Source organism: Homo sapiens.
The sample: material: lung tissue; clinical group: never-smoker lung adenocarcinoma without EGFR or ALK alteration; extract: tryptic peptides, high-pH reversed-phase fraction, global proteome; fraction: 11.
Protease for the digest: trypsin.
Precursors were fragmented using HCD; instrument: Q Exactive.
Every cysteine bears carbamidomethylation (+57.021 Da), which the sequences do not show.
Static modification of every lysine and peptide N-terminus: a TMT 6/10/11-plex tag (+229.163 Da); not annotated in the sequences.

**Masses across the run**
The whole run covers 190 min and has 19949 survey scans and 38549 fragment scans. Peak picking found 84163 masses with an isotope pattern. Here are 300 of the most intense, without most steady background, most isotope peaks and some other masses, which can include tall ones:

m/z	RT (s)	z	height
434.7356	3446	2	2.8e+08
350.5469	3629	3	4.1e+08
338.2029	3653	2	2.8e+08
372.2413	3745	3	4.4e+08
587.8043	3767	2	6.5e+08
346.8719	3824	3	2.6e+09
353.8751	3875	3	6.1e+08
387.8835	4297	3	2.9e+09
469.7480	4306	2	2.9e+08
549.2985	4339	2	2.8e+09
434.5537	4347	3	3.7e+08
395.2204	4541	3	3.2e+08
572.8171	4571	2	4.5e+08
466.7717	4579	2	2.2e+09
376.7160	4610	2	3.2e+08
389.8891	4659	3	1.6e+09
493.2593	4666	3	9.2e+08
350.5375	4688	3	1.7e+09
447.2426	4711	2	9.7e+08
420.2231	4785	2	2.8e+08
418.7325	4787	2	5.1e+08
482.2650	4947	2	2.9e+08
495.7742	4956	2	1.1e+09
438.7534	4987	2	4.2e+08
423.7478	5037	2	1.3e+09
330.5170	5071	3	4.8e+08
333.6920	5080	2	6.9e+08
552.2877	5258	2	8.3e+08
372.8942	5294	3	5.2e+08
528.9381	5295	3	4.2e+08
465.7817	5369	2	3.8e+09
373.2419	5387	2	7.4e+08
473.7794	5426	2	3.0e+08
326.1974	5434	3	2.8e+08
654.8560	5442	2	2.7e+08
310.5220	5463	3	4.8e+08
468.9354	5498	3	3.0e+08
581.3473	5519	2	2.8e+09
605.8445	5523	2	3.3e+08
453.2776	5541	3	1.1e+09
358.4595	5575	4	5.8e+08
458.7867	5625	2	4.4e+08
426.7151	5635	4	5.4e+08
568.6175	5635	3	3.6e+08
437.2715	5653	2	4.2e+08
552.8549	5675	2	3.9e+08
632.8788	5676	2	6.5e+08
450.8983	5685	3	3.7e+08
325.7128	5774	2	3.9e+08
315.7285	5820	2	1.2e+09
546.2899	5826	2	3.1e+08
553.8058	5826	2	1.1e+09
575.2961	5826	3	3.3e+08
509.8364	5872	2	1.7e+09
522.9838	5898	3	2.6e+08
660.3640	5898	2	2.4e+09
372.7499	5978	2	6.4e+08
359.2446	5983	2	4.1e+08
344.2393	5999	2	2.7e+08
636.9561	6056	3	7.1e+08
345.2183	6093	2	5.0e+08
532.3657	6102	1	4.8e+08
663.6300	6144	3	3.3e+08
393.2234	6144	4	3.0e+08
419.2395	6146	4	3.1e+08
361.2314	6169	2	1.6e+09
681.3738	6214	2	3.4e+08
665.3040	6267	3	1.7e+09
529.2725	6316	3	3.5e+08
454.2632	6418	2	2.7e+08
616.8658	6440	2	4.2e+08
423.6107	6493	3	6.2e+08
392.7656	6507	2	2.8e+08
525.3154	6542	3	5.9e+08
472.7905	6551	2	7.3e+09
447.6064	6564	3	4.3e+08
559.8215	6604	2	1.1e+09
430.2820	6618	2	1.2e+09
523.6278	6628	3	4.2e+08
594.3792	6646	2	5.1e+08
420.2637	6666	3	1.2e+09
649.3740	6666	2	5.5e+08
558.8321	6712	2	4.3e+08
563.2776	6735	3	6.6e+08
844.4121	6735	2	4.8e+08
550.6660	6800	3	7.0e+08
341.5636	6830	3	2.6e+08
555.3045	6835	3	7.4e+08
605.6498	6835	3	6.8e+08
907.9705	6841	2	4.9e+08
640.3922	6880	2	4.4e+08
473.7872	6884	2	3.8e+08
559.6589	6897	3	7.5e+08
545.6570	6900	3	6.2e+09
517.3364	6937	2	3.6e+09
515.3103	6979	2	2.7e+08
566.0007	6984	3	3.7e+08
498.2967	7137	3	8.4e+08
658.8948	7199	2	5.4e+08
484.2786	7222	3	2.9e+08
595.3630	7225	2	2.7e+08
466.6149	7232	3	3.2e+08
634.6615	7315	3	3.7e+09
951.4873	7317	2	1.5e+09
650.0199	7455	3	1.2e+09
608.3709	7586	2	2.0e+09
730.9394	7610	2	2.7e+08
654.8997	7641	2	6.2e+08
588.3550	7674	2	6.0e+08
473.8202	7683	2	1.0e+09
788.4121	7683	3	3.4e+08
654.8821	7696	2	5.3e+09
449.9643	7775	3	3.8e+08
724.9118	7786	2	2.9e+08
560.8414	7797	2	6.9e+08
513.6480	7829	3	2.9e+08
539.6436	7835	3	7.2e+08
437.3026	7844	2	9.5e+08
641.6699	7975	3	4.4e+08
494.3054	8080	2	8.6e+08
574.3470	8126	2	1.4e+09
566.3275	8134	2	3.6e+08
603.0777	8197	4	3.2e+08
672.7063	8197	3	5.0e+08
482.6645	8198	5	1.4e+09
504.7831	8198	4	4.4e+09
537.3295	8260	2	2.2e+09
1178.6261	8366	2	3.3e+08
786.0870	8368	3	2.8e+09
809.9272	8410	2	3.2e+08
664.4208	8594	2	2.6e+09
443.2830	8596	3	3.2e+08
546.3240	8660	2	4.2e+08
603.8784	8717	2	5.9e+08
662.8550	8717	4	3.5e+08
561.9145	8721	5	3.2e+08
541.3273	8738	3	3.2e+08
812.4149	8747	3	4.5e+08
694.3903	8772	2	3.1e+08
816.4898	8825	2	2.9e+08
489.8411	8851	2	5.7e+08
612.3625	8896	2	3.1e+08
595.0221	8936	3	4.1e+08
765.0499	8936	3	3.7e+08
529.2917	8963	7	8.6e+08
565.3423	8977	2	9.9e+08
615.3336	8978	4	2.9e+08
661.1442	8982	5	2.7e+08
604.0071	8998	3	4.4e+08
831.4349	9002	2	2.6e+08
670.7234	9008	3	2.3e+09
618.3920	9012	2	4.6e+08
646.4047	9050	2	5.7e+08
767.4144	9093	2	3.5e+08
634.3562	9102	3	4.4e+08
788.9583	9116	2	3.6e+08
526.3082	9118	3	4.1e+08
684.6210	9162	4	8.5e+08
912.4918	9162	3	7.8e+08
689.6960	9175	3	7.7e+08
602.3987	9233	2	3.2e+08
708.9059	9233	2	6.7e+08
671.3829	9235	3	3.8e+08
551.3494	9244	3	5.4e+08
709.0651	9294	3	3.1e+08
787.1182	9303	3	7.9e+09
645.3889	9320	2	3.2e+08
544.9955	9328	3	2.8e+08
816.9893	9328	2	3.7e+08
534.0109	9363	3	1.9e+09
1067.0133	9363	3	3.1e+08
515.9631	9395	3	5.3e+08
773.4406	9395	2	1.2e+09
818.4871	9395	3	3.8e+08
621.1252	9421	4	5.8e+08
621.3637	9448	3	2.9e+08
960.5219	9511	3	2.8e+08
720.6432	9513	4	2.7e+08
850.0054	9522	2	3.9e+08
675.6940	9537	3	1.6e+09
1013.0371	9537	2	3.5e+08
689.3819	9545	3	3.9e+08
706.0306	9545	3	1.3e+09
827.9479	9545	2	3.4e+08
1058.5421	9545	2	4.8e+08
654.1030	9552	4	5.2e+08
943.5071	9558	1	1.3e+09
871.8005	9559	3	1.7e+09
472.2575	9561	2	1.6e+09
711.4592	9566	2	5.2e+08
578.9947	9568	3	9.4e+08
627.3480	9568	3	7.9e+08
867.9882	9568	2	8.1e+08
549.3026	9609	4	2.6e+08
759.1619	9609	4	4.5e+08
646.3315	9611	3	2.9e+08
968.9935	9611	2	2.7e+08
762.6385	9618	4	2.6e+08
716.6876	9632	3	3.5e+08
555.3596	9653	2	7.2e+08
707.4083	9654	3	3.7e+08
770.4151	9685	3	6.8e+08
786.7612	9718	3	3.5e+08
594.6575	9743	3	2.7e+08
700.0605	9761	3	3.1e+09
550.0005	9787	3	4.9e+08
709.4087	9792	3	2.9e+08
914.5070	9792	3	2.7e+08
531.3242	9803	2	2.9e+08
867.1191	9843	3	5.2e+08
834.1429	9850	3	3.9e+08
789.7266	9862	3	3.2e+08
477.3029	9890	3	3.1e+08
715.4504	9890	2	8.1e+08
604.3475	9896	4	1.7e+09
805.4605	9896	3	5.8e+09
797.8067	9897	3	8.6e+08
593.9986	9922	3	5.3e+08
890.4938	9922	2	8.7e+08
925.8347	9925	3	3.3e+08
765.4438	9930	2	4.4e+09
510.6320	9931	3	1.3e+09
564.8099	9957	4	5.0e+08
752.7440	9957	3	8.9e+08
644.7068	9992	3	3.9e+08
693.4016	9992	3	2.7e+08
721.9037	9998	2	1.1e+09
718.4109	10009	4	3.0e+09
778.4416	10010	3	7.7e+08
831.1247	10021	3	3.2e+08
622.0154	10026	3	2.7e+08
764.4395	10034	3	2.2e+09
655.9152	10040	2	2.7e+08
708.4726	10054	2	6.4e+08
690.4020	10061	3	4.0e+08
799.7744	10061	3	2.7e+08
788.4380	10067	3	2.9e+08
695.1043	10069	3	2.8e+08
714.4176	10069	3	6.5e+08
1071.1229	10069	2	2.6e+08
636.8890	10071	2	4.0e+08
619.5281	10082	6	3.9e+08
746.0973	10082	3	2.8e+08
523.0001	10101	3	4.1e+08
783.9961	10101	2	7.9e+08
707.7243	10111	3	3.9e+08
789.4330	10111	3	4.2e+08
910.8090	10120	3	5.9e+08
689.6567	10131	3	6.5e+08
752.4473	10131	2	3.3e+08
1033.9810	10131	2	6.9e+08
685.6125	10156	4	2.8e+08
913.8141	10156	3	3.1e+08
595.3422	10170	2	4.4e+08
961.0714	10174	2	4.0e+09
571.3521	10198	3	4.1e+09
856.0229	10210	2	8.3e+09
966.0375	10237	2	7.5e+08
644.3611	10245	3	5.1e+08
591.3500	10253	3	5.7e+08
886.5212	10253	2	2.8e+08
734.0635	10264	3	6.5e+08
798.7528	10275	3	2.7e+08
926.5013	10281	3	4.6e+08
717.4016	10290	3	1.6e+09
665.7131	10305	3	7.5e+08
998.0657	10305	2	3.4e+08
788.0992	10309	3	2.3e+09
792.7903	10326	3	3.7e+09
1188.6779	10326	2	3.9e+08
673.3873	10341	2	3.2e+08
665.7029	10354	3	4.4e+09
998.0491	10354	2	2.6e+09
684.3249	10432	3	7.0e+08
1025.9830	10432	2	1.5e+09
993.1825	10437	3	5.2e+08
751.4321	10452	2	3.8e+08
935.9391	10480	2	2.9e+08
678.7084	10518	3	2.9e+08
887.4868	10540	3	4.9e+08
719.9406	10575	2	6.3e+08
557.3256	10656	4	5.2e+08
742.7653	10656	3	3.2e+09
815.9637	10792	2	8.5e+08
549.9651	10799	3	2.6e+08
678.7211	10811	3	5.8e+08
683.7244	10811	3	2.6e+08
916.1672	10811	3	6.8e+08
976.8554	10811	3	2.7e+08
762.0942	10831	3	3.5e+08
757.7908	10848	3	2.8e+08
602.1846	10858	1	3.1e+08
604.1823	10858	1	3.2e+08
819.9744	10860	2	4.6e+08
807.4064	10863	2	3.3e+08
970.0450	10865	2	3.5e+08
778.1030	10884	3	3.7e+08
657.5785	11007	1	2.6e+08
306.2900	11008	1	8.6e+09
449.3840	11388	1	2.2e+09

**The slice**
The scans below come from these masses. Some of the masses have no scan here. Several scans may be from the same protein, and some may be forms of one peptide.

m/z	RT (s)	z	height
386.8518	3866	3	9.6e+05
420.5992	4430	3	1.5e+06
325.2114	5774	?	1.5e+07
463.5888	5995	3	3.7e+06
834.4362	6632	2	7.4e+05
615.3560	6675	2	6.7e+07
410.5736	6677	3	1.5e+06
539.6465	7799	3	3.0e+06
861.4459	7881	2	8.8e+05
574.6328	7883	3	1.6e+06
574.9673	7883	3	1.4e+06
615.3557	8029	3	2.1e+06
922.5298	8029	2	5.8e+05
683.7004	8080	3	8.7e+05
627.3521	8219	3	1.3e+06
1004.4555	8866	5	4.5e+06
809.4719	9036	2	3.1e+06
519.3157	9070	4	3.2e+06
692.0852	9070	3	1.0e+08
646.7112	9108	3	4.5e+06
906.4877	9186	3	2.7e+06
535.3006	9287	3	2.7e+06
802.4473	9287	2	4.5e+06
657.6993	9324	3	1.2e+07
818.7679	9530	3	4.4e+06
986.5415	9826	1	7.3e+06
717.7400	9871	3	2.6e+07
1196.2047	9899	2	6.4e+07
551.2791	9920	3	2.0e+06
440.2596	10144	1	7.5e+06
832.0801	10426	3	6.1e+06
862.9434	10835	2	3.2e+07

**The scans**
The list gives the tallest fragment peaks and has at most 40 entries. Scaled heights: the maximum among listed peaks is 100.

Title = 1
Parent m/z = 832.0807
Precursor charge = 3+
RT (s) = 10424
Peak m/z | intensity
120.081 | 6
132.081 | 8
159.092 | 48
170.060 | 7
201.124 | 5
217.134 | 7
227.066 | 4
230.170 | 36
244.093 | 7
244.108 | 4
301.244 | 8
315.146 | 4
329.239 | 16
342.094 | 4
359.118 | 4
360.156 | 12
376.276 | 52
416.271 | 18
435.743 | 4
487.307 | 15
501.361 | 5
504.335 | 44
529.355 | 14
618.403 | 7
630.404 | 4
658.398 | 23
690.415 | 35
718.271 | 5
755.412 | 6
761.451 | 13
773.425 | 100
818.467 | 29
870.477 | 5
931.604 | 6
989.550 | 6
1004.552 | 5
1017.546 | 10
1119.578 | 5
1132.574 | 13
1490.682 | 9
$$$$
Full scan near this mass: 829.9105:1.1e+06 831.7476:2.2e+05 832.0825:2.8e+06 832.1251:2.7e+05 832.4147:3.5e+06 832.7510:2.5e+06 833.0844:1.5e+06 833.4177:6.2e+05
What each peak is: 376.276 y_1 +K | 504.335 y_2 +Q | 690.415 y_3 +W | 761.451 y_4 +A | 818.467 y_5 +G | 1004.552 y_6 +W | 1119.578 y_7 +D | 329.239 b_1 +V | 416.271 b_2 +S | 529.355 b_3 +I | 658.398 b_4 +E | 773.425 b_5 +D | 870.477 b_6 +P | 1017.546 b_7 +F | 1132.574 b_8 +D | 1490.682 b_11 +QDD | 487.307 y_2-NH3 | 755.412 b_5-H2O | 301.244 a_1 | 501.361 a_3 | 630.404 a_4 | 989.550 a_7 | 201.124 int. SI | 244.093 int. DQ | 244.108 int. WG | 315.146 int. WQ | 359.118 int. DQD | 360.156 int. DPF | 718.271 int. PFDQDD | 120.081 imm. F | 159.092 imm. W | 230.170 intact tag
Hits:
1. VSIEDPFDQDDWGAWQK, 0.99
Source protein: Alpha-enolase (ENO1, P06733)

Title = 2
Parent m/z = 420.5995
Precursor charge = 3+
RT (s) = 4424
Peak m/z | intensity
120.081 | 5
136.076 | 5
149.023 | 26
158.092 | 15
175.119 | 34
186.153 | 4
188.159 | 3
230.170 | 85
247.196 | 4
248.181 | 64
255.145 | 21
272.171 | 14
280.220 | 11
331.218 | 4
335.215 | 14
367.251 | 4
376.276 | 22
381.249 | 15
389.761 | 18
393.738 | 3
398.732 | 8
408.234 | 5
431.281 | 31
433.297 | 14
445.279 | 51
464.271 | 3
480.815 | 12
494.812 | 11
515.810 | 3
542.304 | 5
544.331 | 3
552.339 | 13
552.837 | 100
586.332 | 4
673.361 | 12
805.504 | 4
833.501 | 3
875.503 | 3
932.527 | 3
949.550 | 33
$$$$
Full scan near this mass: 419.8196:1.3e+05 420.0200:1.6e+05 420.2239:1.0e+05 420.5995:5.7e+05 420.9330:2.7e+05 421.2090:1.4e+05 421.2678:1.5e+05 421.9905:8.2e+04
What each peak is: 175.119 y_1 +R | 272.171 y_2 +P | 586.332 y_5 +SQV | 673.361 y_6 +S | 381.249 b_3++ +KSS | 445.279 b_4++ +Q | 494.812 b_5++ +V | 158.092 y_1-NH3 | 255.145 y_2-NH3 | 230.170 intact tag
Hits:
1. KSSQVPR, 0.99
Source protein: PDZ and LIM domain protein 7 (PDLIM7, Q9NR12)

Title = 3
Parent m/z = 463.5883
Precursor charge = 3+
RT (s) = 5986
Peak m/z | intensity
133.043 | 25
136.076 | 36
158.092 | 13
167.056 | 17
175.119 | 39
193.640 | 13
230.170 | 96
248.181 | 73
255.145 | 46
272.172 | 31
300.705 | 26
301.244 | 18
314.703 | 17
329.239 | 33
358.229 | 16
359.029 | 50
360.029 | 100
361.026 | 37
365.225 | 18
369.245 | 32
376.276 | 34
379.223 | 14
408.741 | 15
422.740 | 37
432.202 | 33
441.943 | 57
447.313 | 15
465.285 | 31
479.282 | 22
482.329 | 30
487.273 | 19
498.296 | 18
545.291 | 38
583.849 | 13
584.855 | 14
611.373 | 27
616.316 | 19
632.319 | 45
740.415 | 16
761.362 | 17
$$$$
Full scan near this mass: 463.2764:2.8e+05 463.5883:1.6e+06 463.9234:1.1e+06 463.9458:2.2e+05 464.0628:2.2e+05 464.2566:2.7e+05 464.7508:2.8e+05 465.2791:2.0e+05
What each peak is: 175.119 y_1 +R | 272.172 y_2 +P | 432.202 y_3 +C | 545.291 y_4 +L | 632.319 y_5 +S | 761.362 y_6 +E | 193.640 b_1++ +R | 314.703 b_3++ +LE | 379.223 b_4++ +E | 422.740 b_5++ +S | 479.282 b_6++ +L | 158.092 y_1-NH3 | 255.145 y_2-NH3 | 482.329 b_2-NH3 | 611.373 b_3-NH3 | 740.415 b_4-NH3 | 133.043 imm. C(cam) | 230.170 intact tag
Hits:
1. RLEESLCPR, 0.99
Source protein: E3 ubiquitin-protein ligase TRIM47 (TRIM47, Q96LD4)

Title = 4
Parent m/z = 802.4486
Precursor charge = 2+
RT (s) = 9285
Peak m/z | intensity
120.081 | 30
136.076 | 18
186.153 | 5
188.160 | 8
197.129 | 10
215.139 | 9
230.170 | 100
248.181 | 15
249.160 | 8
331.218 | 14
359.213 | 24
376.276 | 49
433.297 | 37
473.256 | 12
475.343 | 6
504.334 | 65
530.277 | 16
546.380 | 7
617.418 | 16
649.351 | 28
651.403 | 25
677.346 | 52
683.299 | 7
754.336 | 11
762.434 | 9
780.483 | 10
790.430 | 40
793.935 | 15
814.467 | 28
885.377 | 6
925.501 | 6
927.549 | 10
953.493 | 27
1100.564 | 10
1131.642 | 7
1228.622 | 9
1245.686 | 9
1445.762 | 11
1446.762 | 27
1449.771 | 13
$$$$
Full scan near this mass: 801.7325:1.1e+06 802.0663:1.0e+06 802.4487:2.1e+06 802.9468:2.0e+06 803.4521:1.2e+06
What each peak is: 376.276 y_1 +K | 504.334 y_2 +Q | 651.403 y_3 +F | 814.467 y_4 +Y | 927.549 y_5 +I | 1131.642 y_7 +GF | 1245.686 y_8 +N | 359.213 b_1 +E | 473.256 b_2 +N | 530.277 b_3 +G | 677.346 b_4 +F | 790.430 b_5 +I | 953.493 b_6 +Y | 1100.564 b_7 +F | 1228.622 b_8 +Q | 331.218 a_1 | 649.351 a_4 | 762.434 a_5 | 925.501 a_6 | 793.935 parent-NH3++ | 120.081 imm. F | 136.076 imm. Y | 230.170 intact tag
Hits:
1. ENGFIYFQK, 0.99
Source protein: BRO1 domain-containing protein BROX (BROX, Q5VW32)

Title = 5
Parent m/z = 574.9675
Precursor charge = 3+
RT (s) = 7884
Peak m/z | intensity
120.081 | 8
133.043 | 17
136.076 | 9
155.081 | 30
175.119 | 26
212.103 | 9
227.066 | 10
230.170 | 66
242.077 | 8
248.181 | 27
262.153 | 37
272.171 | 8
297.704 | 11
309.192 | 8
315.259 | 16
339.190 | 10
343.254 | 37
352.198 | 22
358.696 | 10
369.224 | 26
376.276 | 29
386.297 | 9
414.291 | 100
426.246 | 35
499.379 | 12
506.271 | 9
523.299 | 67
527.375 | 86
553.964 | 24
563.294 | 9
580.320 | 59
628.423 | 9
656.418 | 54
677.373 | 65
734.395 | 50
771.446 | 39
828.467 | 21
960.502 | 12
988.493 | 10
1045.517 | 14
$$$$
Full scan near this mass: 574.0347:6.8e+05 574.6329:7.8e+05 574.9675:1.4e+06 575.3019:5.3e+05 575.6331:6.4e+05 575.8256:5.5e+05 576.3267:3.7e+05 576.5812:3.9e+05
What each peak is: 175.119 y_1 +R | 272.171 y_2 +P | 369.224 y_3 +P | 426.246 y_4 +G | 523.299 y_5 +P | 262.153 y_5++ | 580.320 y_6 +G | 677.373 y_7 +P | 339.190 y_7++ | 734.395 y_8 +G | 343.254 b_1 +L | 414.291 b_2 +A | 527.375 b_3 +L | 656.418 b_4 +E | 771.446 b_5 +D | 828.467 b_6 +G | 988.493 b_7 +C | 1045.517 b_8 +G | 352.198 y_3-NH3 | 506.271 y_5-NH3 | 563.294 y_6-NH3 | 315.259 a_1 | 386.297 a_2 | 499.379 a_3 | 628.423 a_4 | 960.502 a_7 | 155.081 int. GP | 212.103 int. GPG | 133.043 imm. C(cam) | 230.170 intact tag
Hits:
1. LALEDGCGPGPGPPR isolated at M+1, 0.99
Source protein: E3 ubiquitin-protein ligase TRIM47 (TRIM47, Q96LD4)

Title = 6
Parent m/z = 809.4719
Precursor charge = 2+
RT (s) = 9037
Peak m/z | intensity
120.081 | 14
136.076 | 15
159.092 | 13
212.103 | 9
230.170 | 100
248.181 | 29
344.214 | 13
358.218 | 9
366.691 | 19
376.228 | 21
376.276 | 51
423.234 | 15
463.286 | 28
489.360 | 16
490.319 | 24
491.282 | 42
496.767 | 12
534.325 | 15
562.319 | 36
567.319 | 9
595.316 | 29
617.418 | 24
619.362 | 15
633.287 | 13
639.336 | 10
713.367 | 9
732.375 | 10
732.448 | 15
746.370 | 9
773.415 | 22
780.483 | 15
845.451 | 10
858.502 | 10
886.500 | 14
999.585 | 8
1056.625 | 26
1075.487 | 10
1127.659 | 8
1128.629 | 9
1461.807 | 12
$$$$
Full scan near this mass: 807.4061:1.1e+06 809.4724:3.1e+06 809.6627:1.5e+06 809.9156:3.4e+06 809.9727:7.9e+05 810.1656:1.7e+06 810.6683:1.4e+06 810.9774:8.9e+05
What each peak is: 376.276 y_1 +K | 490.319 y_2 +N | 619.362 y_3 +E | 732.448 y_4 +L | 1056.625 y_7 +PNI | 1127.659 y_8 +A | 344.214 b_2 +GG | 491.282 b_3 +F | 562.319 b_4 +A | 773.415 b_6 +PN | 886.500 b_7 +I | 999.585 b_8 +L | 1128.629 b_9 +E | 463.286 a_3 | 534.325 a_4 | 858.502 a_7 | 212.103 int. PN | 567.319 int. PNILE | 120.081 imm. F | 230.170 intact tag
Hits:
1. GGFAPNILENK, 0.99
Source protein: Alpha-enolase (ENO1, P06733)

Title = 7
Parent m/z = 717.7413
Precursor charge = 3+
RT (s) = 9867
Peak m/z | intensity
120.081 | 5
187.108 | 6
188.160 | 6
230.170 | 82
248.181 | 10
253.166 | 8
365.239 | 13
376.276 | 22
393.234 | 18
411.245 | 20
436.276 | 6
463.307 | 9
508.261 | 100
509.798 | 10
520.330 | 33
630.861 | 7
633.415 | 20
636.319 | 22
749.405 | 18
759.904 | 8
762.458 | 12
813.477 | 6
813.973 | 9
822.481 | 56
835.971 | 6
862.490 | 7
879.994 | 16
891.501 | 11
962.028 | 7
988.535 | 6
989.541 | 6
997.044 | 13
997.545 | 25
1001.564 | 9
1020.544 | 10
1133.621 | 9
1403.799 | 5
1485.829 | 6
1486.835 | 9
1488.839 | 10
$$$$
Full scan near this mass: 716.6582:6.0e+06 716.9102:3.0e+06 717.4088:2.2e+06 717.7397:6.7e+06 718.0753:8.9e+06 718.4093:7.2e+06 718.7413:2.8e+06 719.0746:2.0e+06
What each peak is: 376.276 y_1 +K | 463.307 y_2 +S | 520.330 y_3 +G | 633.415 y_4 +L | 762.458 y_5 +E | 891.501 y_6 +E | 1020.544 y_7 +E | 1133.621 y_8 +I | 822.481 y_12++ | 879.994 y_13++ +N(deam) | 393.234 b_1 +Y | 508.261 b_2 +N(deam) | 636.319 b_3 +Q | 749.405 b_4 +L | 862.490 b_5 +L | 509.798 b_6++ +R | 630.861 b_8++ +IE | 759.904 b_10++ +EE | 813.477 y_12-H2O++ | 813.973 y_12-NH3++ | 1001.564 b_6-NH3 | 365.239 a_1 | 230.170 intact tag
Hits:
1. YN(deam)QLLRIEEELGSK, 0.99
Source protein: Alpha-enolase (ENO1, P06733)

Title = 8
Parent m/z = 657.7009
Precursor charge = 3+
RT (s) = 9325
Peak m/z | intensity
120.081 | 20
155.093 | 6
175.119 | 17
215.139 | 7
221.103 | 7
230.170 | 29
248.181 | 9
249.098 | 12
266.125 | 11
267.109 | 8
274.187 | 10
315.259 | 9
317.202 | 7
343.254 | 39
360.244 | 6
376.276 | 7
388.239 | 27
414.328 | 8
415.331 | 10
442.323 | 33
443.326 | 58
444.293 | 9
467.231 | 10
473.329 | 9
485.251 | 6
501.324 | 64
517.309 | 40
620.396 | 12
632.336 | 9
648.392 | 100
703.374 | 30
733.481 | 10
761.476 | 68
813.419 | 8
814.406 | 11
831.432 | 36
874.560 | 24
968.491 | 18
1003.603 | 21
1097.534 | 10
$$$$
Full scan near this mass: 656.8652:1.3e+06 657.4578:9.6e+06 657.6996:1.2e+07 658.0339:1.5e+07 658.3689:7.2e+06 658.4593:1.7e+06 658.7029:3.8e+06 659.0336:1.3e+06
What each peak is: nothing assigned
Hits: no confident match

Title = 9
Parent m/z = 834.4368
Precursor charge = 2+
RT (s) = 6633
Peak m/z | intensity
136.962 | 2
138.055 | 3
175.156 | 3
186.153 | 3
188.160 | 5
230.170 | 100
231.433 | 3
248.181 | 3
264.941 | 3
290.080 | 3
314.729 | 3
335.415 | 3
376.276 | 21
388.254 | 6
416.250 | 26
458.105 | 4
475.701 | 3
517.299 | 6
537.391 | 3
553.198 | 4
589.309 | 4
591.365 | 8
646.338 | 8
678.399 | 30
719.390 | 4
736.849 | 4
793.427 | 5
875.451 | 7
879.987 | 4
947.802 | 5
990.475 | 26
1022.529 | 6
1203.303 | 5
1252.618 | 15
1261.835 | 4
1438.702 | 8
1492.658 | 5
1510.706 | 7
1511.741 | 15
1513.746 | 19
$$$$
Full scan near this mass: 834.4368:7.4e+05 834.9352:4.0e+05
What each peak is: 376.276 y_1 +K | 591.365 y_3 +SQ | 678.399 y_4 +S | 793.427 y_5 +D | 1022.529 y_7 +TQ | 1252.618 y_9 +TE | 416.250 b_1 +W | 517.299 b_2 +T | 646.338 b_3 +E | 875.451 b_5 +TQ | 990.475 b_6 +D | 388.254 a_1 | 230.170 intact tag
Hits:
1. WTETQDSSQK, 0.99
Source protein: Nicotinamide/nicotinic acid mononucleotide adenylyltransferase 1 (NMNAT1, Q9HAN9)

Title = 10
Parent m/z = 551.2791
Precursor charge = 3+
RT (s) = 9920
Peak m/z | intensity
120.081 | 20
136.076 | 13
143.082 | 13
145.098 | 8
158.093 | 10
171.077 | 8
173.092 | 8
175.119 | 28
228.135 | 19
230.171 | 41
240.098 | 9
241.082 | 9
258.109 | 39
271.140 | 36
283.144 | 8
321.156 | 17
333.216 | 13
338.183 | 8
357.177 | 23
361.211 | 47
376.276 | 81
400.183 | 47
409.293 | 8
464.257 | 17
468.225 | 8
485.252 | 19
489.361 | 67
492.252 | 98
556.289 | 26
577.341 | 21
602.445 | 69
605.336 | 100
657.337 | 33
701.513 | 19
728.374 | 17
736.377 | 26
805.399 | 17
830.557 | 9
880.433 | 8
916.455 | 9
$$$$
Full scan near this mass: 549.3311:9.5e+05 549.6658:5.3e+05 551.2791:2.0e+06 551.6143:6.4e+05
What each peak is: 175.119 y_1 +R | 338.183 y_2 +Y | 485.252 y_3 +F | 556.289 y_4 +A | 657.337 y_5 +T | 728.374 y_6 +A | 916.455 y_8 +ST | 361.211 b_1 +M | 492.252 b_2 +M | 605.336 b_3 +L | 736.377 b_4 +M | 158.093 y_1-NH3 | 321.156 y_2-NH3 | 468.225 y_3-NH3 | 805.399 b_5-H2O | 333.216 a_1 | 464.257 a_2 | 577.341 a_3 | 145.098 int. TA-CO | 173.092 int. TA | 120.081 imm. F | 136.076 imm. Y | 230.171 intact tag
Hits:
1. MMLMSTATAFYR, 0.99
Source protein: Microsomal glutathione S-transferase 1 (MGST1, P10620)

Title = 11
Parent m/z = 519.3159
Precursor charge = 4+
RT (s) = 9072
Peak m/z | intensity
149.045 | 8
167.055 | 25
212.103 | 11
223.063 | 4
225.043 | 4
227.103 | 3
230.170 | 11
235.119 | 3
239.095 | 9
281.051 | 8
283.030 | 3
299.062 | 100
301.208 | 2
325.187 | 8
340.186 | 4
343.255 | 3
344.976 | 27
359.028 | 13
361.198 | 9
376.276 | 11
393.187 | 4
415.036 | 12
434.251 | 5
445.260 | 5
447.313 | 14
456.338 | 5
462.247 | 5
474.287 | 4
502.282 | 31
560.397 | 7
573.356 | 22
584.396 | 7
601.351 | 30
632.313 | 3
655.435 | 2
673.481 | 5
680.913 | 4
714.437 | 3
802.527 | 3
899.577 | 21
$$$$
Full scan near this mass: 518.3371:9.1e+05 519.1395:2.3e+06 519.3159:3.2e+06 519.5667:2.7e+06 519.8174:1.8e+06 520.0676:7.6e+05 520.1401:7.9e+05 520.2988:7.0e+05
What each peak is: 376.276 y_1 +K | 447.313 y_2 +A | 560.397 y_3 +L | 673.481 y_4 +L | 802.527 y_5 +E | 899.577 y_6 +P | 680.913 y_10++ | 301.208 b_1 +A | 445.260 b_3 +SG | 502.282 b_4 +G | 601.351 b_5 +V | 714.437 b_6 +L | 474.287 a_4 | 573.356 a_5 | 325.187 int. LPN | 340.186 int. PEL | 462.247 int. PNIH | 230.170 intact tag
Hits:
1. ASGGVLPNIHPELLAK, 0.99
Source protein: Core histone macro-H2A.1 (MACROH2A1, O75367)

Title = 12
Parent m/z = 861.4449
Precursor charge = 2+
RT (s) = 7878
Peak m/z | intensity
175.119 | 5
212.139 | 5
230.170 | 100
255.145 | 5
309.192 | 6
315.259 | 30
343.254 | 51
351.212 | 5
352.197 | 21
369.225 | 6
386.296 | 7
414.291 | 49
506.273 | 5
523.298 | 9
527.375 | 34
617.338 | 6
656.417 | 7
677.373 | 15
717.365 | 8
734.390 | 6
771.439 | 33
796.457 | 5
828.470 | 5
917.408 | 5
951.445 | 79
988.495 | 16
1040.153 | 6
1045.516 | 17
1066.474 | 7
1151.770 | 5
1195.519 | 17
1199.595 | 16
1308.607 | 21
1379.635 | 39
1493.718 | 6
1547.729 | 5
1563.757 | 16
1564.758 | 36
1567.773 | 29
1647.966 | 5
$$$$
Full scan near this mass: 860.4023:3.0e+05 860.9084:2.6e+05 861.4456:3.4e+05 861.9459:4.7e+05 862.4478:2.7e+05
What each peak is: 175.119 y_1 +R | 369.225 y_3 +PP | 523.298 y_5 +PG | 677.373 y_7 +PG | 734.390 y_8 +G | 951.445 y_10 +GC | 1066.474 y_11 +D | 1195.519 y_12 +E | 1308.607 y_13 +L | 1379.635 y_14 +A | 343.254 b_1 +L | 414.291 b_2 +A | 527.375 b_3 +L | 656.417 b_4 +E | 771.439 b_5 +D | 828.470 b_6 +G | 988.495 b_7 +C | 1045.516 b_8 +G | 1199.595 b_10 +PG | 255.145 y_2-NH3 | 351.212 y_3-H2O | 352.197 y_3-NH3 | 506.273 y_5-NH3 | 717.365 y_8-NH3 | 315.259 a_1 | 386.296 a_2 | 230.170 intact tag
Hits:
1. LALEDGCGPGPGPPR, 0.99
Source protein: E3 ubiquitin-protein ligase TRIM47 (TRIM47, Q96LD4)

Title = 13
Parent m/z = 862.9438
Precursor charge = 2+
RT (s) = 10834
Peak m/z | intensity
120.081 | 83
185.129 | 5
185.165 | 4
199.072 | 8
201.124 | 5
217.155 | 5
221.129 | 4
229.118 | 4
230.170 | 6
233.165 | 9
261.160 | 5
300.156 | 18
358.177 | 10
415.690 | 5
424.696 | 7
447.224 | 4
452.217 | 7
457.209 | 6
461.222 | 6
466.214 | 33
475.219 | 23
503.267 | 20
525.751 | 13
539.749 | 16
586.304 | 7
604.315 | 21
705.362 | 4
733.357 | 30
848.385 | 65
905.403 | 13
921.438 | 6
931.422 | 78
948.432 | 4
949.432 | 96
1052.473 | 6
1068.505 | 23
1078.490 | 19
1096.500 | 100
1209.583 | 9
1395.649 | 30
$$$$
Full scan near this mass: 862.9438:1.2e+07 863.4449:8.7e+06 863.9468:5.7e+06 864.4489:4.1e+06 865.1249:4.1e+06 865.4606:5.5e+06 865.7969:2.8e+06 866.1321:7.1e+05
What each peak is: 217.155 y_2 +VV | 503.267 b_3 +SGE | 604.315 b_4 +T | 733.357 b_5 +E | 848.385 b_6 +D | 949.432 b_7 +T | 1096.500 b_8 +F | 1209.583 b_9 +I | 1395.649 b_11 +AD | 586.304 b_4-H2O | 931.422 b_7-H2O | 1078.490 b_8-H2O | 705.362 a_5 | 921.438 a_7 | 1068.505 a_8 | 185.129 int. IA | 201.124 int. DL-CO | 229.118 int. DL | 233.165 int. FI-CO | 261.160 int. FI | 300.156 int. IAD | 447.224 int. FIAD | 120.081 imm. F | 230.170 intact tag
Hits:
1. SGETEDTFIADLVV, 0.99
Source protein: Alpha-enolase (ENO1, P06733) (or a close relative)

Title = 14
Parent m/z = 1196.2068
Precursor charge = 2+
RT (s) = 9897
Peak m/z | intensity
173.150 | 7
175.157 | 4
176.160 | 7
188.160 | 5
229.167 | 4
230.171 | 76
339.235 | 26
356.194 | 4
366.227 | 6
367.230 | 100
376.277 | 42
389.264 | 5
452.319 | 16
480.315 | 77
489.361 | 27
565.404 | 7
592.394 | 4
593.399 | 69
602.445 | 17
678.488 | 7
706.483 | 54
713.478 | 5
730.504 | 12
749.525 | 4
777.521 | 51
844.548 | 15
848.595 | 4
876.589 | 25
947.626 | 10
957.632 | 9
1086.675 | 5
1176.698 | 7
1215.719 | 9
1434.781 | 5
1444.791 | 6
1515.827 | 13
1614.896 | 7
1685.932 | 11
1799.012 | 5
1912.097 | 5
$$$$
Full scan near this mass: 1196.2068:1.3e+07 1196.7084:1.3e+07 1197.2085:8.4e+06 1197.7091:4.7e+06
What each peak is: 376.277 y_1 +K | 489.361 y_2 +L | 602.445 y_3 +L | 730.504 y_4 +Q | 844.548 y_5 +N | 957.632 y_6 +L | 1086.675 y_7 +E | 1215.719 y_8 +E | 1444.791 y_10 +ND | 1515.827 y_11 +A | 1614.896 y_12 +V | 1685.932 y_13 +A | 1799.012 y_14 +L | 1912.097 y_15 +L | 367.230 b_1 +H | 480.315 b_2 +I | 593.399 b_3 +L | 706.483 b_4 +L | 777.521 b_5 +A | 876.589 b_6 +V | 947.626 b_7 +A | 1176.698 b_9 +ND | 1434.781 b_11 +EE | 713.478 y_4-NH3 | 339.235 a_1 | 452.319 a_2 | 565.404 a_3 | 678.488 a_4 | 749.525 a_5 | 848.595 a_6 | 356.194 int. LNQ | 230.171 intact tag
Hits:
1. HILLAVANDEELNQLLK, 0.99
Source protein: Core histone macro-H2A.1 (MACROH2A1, O75367) (or a close relative)

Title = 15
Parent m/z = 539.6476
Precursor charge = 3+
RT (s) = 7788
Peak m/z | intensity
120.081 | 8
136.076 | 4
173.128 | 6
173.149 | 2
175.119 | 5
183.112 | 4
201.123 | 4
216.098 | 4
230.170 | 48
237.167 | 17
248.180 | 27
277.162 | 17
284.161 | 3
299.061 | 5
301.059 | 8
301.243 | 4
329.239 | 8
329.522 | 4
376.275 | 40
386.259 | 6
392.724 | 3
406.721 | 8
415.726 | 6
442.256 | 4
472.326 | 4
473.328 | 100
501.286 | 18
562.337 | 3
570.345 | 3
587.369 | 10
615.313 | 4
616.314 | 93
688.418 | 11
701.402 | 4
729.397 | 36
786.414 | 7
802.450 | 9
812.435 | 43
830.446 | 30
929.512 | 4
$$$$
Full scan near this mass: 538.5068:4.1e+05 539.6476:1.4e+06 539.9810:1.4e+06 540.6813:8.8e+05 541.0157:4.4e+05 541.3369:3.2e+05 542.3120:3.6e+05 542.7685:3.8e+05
What each peak is: 376.275 y_1 +K | 473.328 y_2 +P | 237.167 y_2++ | 587.369 y_3 +N | 688.418 y_4 +T | 329.239 b_1 +V | 386.259 b_2 +G | 501.286 b_3 +D | 616.314 b_4 +D | 729.397 b_5 +L | 830.446 b_6 +T | 929.512 b_7 +V | 570.345 y_3-NH3 | 812.435 b_6-H2O | 301.243 a_1 | 701.402 a_5 | 802.450 a_6 | 173.128 int. TV-CO | 183.112 int. TV-H2O | 201.123 int. TV | 216.098 int. TN | 230.170 intact tag
Hits:
1. VGDDLTVTNPK, 0.99
Source protein: Alpha-enolase (ENO1, P06733) (or a close relative)

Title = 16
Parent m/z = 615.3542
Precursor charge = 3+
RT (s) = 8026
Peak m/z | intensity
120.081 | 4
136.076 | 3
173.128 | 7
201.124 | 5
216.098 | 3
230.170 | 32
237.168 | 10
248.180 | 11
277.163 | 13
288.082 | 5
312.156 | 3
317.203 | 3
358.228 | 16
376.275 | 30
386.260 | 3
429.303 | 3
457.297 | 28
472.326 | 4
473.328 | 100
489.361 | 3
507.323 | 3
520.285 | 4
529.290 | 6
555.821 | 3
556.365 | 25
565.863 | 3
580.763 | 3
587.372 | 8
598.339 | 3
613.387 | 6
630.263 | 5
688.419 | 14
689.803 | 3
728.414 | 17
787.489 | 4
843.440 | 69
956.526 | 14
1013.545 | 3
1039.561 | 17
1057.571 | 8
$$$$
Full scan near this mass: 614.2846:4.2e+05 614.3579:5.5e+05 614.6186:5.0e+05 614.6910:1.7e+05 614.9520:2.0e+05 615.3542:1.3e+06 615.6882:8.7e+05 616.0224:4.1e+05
Compared with scan 15, the neutral mass is about 227.12 Da heavier. Recurring here: that scan's y_1, y_2, y_2++, y_3 and y_4. Shifted by that mass: scan 15's b_1 to 556.365 (b_3 here), b_2 to 613.387 (b_4 here), b_3 to 728.414 (b_5 here), b_4 to 843.440 (b_6 here), b_5 to 956.526 (b_7 here).
What each peak is: 376.275 y_1 +K | 473.328 y_2 +P | 237.168 y_2++ | 587.372 y_3 +N | 688.419 y_4 +T | 787.489 y_5 +V | 358.228 b_1 +Q | 457.297 b_2 +V | 556.365 b_3 +V | 613.387 b_4 +G | 728.414 b_5 +D | 843.440 b_6 +D | 956.526 b_7 +L | 1057.571 b_8 +T | 1039.561 b_8-H2O | 429.303 a_2 | 173.128 int. TV-CO | 201.124 int. TV | 216.098 int. TN | 288.082 int. GDD | 230.170 intact tag
Hits:
1. QVVGDDLTVTNPK, 0.99
Source protein: Alpha-enolase (ENO1, P06733)

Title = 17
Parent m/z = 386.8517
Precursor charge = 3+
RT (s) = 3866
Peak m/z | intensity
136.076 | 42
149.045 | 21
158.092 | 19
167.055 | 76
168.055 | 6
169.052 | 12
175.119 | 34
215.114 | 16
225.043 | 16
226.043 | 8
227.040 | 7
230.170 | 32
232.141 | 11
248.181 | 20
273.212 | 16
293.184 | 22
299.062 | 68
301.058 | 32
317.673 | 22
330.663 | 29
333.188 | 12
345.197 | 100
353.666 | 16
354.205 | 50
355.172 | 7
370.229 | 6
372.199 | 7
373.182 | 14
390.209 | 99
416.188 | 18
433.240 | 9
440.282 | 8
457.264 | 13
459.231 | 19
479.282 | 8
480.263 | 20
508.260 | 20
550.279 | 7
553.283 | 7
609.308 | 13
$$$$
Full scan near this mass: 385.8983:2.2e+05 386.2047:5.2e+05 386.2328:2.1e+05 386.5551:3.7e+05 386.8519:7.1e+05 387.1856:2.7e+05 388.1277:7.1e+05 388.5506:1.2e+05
What each peak is: 175.119 y_1 +R | 232.141 y_2 +G | 333.188 y_3 +T | 390.209 y_4 +G | 345.197 b_1 +D | 508.260 b_2 +Y | 158.092 y_1-NH3 | 215.114 y_2-NH3 | 372.199 y_4-H2O | 373.182 y_4-NH3 | 480.263 a_2 | 136.076 imm. Y | 230.170 intact tag
Hits:
1. DYM(ox)NGTGR, 0.99
Source protein: Nicotinamide/nicotinic acid mononucleotide adenylyltransferase 1 (NMNAT1, Q9HAN9)

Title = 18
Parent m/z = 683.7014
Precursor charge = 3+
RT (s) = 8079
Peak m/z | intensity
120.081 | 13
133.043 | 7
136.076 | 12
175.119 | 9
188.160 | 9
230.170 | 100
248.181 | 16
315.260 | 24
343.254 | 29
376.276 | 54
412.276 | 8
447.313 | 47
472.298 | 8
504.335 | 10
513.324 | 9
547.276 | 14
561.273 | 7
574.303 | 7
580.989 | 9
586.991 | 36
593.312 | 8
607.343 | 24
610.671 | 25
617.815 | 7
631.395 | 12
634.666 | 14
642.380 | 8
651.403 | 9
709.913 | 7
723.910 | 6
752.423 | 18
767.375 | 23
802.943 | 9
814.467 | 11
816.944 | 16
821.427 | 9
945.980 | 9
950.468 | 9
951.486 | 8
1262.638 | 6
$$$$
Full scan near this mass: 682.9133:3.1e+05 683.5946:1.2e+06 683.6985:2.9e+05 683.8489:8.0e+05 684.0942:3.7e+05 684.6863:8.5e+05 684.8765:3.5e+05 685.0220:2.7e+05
What each peak is: 376.276 y_1 +K | 504.335 y_2 +Q | 651.403 y_3 +F | 814.467 y_4 +Y | 561.273 b_7++ | 617.815 b_8++ +I | 821.427 y_11-NH3++ | 120.081 imm. F | 133.043 imm. C(cam) | 136.076 imm. Y | 230.170 intact tag
Hits:
1. CQRENGFIYFQK isolated at M+1, 0.75
Source protein: BRO1 domain-containing protein BROX (BROX, Q5VW32), if the peptide is right

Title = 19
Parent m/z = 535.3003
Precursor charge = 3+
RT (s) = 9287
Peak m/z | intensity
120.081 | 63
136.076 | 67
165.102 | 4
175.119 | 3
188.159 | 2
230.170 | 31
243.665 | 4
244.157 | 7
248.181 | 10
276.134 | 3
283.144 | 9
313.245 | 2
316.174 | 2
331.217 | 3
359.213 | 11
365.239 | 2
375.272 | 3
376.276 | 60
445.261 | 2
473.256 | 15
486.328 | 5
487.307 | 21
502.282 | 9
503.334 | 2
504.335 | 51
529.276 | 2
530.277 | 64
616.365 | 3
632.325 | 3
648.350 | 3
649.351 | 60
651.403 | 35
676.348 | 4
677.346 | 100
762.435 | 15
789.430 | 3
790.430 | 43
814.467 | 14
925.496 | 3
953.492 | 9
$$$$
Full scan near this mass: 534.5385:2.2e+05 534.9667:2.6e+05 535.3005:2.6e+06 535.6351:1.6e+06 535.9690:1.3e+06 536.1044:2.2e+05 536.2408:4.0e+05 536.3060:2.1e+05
The same neutral mass as scan 4, in a different charge state and at about the same time. Shared peaks include scan 4's b_3, b_4, b_5, b_6, y_1, y_2, y_3 and y_4.
What each peak is: 376.276 y_1 +K | 504.335 y_2 +Q | 651.403 y_3 +F | 814.467 y_4 +Y | 359.213 b_1 +E | 473.256 b_2 +N | 530.277 b_3 +G | 677.346 b_4 +F | 790.430 b_5 +I | 953.492 b_6 +Y | 486.328 y_2-H2O | 487.307 y_2-NH3 | 244.157 y_2-NH3++ | 331.217 a_1 | 445.261 a_2 | 502.282 a_3 | 649.351 a_4 | 762.435 a_5 | 925.496 a_6 | 276.134 int. FQ | 120.081 imm. F | 136.076 imm. Y | 230.170 intact tag
Hits:
1. ENGFIYFQK, 0.99
Source protein: BRO1 domain-containing protein BROX (BROX, Q5VW32)

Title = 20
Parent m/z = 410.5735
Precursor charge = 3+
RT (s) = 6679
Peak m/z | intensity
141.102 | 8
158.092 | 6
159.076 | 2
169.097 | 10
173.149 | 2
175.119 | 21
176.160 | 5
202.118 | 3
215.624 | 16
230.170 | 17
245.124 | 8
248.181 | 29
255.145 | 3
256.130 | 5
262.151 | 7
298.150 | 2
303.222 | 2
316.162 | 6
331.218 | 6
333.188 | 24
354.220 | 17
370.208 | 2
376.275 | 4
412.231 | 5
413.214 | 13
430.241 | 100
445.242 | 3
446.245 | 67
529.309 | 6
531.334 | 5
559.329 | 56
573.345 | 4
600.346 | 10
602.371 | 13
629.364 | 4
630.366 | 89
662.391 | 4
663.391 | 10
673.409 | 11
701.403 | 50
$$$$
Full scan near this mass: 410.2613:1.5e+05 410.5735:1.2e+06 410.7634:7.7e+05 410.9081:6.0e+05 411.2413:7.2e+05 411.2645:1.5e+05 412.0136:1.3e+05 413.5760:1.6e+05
What each peak is: 175.119 y_1 +R | 262.151 y_2 +S | 333.188 y_3 +A | 430.241 y_4 +P | 215.624 y_4++ | 529.309 y_5 +V | 600.346 y_6 +A | 331.218 b_1 +T | 446.245 b_2 +D | 559.329 b_3 +L | 630.366 b_4 +A | 701.403 b_5 +A | 158.092 y_1-NH3 | 245.124 y_2-NH3 | 316.162 y_3-NH3 | 412.231 y_4-H2O | 413.214 y_4-NH3 | 303.222 a_1 | 531.334 a_3 | 602.371 a_4 | 673.409 a_5 | 141.102 int. PA-CO | 159.076 int. AS | 169.097 int. PA | 256.130 int. PAS | 230.170 intact tag
Hits:
1. TDLAAVPASR, 0.99
Source protein: Isovaleryl-CoA dehydrogenase, mitochondrial (IVD, P26440)

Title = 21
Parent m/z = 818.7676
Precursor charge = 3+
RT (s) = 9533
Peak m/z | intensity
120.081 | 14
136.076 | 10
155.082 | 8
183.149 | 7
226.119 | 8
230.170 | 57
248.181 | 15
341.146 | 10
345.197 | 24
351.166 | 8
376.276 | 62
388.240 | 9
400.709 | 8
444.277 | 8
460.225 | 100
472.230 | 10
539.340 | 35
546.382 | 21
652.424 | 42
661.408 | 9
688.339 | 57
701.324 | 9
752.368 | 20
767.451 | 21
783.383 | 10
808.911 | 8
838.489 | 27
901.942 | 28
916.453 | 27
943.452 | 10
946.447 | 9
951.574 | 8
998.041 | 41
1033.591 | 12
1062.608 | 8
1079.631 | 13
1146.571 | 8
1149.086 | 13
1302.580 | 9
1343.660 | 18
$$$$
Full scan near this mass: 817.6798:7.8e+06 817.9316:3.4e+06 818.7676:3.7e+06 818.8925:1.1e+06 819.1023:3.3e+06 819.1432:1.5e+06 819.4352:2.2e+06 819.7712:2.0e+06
What each peak is: 376.276 y_1 +K | 539.340 y_2 +Y | 652.424 y_3 +L | 767.451 y_4 +D | 838.489 y_5 +A | 951.574 y_6 +L | 1079.631 y_7 +Q | 998.041 y_15++ | 345.197 b_1 +D | 460.225 b_2 +D | 400.709 b_5++ +PSR | 688.339 b_10++ | 752.368 b_11++ +Q | 808.911 b_12++ +L | 901.942 b_14++ +AD | 1062.608 y_7-NH3 | 783.383 b_5-NH3 | 946.447 b_6-NH3 | 1146.571 b_8-NH3 | 341.146 int. PDQ | 136.076 imm. Y | 230.170 intact tag
Hits:
1. DDPSRYISPDQLADLYK, 0.99
Source protein: Alpha-enolase (ENO1, P06733)

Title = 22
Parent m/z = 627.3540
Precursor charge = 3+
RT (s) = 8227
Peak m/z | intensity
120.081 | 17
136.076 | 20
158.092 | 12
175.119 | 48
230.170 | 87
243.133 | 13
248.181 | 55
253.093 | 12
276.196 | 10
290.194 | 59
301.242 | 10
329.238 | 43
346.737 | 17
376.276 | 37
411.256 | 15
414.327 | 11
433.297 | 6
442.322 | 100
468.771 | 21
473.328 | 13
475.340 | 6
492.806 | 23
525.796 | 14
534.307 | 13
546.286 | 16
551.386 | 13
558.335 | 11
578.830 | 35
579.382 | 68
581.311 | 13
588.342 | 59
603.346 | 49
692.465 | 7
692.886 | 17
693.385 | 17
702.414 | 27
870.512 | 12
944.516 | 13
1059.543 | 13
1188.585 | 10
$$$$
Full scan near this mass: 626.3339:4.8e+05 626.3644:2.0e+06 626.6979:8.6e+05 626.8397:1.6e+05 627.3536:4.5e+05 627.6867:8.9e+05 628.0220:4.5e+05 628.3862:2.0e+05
What each peak is: 175.119 y_1 +R | 603.346 y_5 | 702.414 y_6 +V | 944.516 y_8 +NQ | 1059.543 y_9 +D | 1188.585 y_10 +E | 329.238 b_1 +V | 442.322 b_2 +L | 579.382 b_3 +H | 290.194 b_3++ | 692.465 b_4 +L | 346.737 b_4++ | 411.256 b_5++ +E | 468.771 b_6++ +D | 525.796 b_7++ +N | 158.092 y_1-NH3 | 581.311 b_8-NH3++ | 301.242 a_1 | 414.327 a_2 | 551.386 a_3 | 243.133 int. LE | 230.170 intact tag
Hits:
1. VLHLEDNQVSVIER, 0.99
Source protein: Slit homolog 3 protein (SLIT3, O75094)

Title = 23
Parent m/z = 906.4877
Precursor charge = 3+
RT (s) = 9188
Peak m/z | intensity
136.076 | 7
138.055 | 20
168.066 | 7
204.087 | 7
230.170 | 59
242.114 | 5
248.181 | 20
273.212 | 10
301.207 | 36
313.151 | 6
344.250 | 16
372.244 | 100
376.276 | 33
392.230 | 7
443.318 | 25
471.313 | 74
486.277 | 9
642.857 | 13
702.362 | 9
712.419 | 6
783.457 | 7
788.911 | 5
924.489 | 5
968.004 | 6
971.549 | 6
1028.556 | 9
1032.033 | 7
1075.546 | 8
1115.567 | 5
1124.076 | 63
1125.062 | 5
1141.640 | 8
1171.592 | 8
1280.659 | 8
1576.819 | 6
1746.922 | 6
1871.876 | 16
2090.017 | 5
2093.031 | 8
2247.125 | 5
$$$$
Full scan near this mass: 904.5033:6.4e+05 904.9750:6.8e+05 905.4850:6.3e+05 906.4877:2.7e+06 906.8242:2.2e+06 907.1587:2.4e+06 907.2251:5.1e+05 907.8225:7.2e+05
What each peak is: 376.276 y_1 +K | 702.362 y_4 +D(-h2o)ND | 486.277 y_6++ +LR | 642.857 y_9++ +ALE | 1576.819 y_11 +YE | 788.911 y_11++ | 924.489 y_14++ +TGI | 968.004 y_15++ +S | 1032.033 y_17++ +GA | 1075.546 y_18++ +S | 2247.125 y_19 +P | 1124.076 y_19++ | 301.207 b_1 +A | 372.244 b_2 +A | 471.313 b_3 +V | 712.419 b_6 +PSG | 783.457 b_7 +A | 1028.556 b_10 +STG | 1141.640 b_11 +I | 1746.922 b_16 | 1171.592 b_21++ | 1115.567 y_19-NH3++ | 273.212 a_1 | 344.250 a_2 | 443.318 a_3 | 242.114 int. PSG | 313.151 int. PSGA | 136.076 imm. Y | 230.170 intact tag
Hits:
1. AAVPSGASTGIYEALELRD(-h2o)NDK, 0.45
2. AAVPSGASTGIYEALELRDND(-h2o)K, 0.45
The peaks do not settle the modification site.
Source protein: Alpha-enolase (ENO1, P06733)

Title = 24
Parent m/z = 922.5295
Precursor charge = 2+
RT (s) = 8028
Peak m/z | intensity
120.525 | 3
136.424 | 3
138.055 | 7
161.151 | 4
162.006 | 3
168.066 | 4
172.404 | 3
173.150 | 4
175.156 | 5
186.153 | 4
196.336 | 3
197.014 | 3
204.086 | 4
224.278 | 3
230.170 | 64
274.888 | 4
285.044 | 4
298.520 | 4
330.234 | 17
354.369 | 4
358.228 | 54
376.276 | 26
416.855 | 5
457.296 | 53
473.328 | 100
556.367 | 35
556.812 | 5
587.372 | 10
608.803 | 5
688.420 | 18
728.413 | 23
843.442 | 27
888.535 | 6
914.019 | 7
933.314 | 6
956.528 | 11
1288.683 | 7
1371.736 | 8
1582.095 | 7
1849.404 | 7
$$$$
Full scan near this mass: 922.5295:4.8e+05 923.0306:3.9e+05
Same neutral mass as scan 16, at another charge and at about the same time. Shared peaks include that scan's b_3, b_5, b_6, b_7, y_1, y_2, y_3 and y_4.
What each peak is: 376.276 y_1 +K | 473.328 y_2 +P | 587.372 y_3 +N | 688.420 y_4 +T | 888.535 y_6 +TV | 1288.683 y_10 | 358.228 b_1 +Q | 457.296 b_2 +V | 556.367 b_3 +V | 728.413 b_5 +GD | 843.442 b_6 +D | 956.528 b_7 +L | 1371.736 b_11 | 330.234 a_1 | 914.019 parent-NH3++ | 230.170 intact tag
Hits:
1. QVVGDDLTVTNPK, 0.99
Source protein: Alpha-enolase (ENO1, P06733)

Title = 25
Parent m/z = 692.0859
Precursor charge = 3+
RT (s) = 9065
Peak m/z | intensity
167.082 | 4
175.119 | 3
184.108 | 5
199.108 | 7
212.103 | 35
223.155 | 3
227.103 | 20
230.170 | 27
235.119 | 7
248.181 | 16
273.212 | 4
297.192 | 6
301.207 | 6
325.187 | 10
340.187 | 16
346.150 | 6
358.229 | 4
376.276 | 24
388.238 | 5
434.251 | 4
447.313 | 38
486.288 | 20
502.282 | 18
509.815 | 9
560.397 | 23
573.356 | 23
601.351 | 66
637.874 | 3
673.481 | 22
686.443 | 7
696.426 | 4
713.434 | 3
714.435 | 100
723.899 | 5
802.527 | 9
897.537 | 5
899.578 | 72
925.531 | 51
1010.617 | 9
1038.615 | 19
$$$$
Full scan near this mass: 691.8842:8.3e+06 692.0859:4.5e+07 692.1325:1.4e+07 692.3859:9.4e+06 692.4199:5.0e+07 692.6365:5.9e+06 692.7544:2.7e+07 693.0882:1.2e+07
Same neutral mass as scan 11, at another charge and at about the same time. Recurring here: scan 11's b_5, b_6, y_1, y_2, y_3, y_4, y_5 and y_6.
What each peak is: 376.276 y_1 +K | 447.313 y_2 +A | 560.397 y_3 +L | 673.481 y_4 +L | 802.527 y_5 +E | 899.578 y_6 +P | 301.207 b_1 +A | 388.238 b_2 +S | 502.282 b_4 +GG | 601.351 b_5 +V | 714.435 b_6 +L | 925.531 b_8 +PN | 1038.615 b_9 +I | 509.815 y_7-H2O++ | 696.426 b_6-H2O | 273.212 a_1 | 573.356 a_5 | 686.443 a_6 | 897.537 a_8 | 1010.617 a_9 | 184.108 int. PN-CO | 199.108 int. PE-CO | 212.103 int. PN | 227.103 int. PE | 235.119 int. HP | 325.187 int. LPN | 340.187 int. PEL | 230.170 intact tag
Hits:
1. ASGGVLPNIHPELLAK, 0.99
Source protein: Core histone macro-H2A.1 (MACROH2A1, O75367)

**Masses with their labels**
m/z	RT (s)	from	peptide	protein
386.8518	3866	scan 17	DYM(ox)NGTGR	NMNAT1
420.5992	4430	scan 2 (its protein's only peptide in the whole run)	KSSQVPR	PDLIM7 (rests on one peptide)
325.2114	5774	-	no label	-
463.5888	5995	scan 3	RLEESLCPR	TRIM47
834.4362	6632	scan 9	WTETQDSSQK	NMNAT1
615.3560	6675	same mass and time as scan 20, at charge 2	TDLAAVPASR	IVD
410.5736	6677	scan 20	TDLAAVPASR	IVD
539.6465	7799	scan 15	VGDDLTVTNPK	ENO1 (or a close relative)
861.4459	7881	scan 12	LALEDGCGPGPGPPR	TRIM47
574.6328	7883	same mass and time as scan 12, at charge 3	LALEDGCGPGPGPPR	TRIM47
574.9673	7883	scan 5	LALEDGCGPGPGPPR isolated at M+1	TRIM47
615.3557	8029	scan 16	QVVGDDLTVTNPK	ENO1
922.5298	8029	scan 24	QVVGDDLTVTNPK	ENO1
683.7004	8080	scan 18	CQRENGFIYFQK isolated at M+1 (uncertain)	BROX, if the peptide is right
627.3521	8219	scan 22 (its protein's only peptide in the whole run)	VLHLEDNQVSVIER	SLIT3 (rests on one peptide)
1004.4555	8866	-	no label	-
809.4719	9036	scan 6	GGFAPNILENK	ENO1
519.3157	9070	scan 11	ASGGVLPNIHPELLAK	MACROH2A1
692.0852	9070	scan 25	ASGGVLPNIHPELLAK	MACROH2A1
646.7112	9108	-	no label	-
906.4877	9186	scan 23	AAVPSGASTGIYEALELRD(-h2o)NDK (site uncertain)	ENO1
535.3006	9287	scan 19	ENGFIYFQK	BROX
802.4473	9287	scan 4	ENGFIYFQK	BROX
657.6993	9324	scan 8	no label	-
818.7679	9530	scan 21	DDPSRYISPDQLADLYK	ENO1
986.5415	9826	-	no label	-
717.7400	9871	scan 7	YN(deam)QLLRIEEELGSK	ENO1
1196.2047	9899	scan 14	HILLAVANDEELNQLLK	MACROH2A1 (or a close relative)
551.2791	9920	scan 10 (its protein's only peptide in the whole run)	MMLMSTATAFYR	MGST1 (rests on one peptide)
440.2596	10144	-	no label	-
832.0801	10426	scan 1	VSIEDPFDQDDWGAWQK	ENO1
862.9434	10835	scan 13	SGETEDTFIADLVV	ENO1 (or a close relative)

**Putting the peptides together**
- Scans 1, 6, 7, 13, 15, 16, 21, 23 and 24: 8 peptides of Alpha-enolase (ENO1, P06733). These scans cover residues 33-54, 211-221, 265-281, 290-306, 314-326, 373-386 and 407-420 of its 434 residues. 2 of the peptides could also come from a close relative.
- Scans 3, 5 and 12: 2 peptides of E3 ubiquitin-protein ligase TRIM47 (TRIM47, Q96LD4). These scans cover residues 176-184 and 341-355 of its 638 residues.
- Scans 9 and 17: 2 peptides of Nicotinamide/nicotinic acid mononucleotide adenylyltransferase 1 (NMNAT1, Q9HAN9). These scans cover residues 33-40 and 129-138 of its 279 residues.
- Scans 11, 14 and 25: 2 peptides of Core histone macro-H2A.1 (MACROH2A1, O75367). These scans cover residues 80-96 and 101-116 of its 369 residues. 1 of the peptides could also come from a close relative.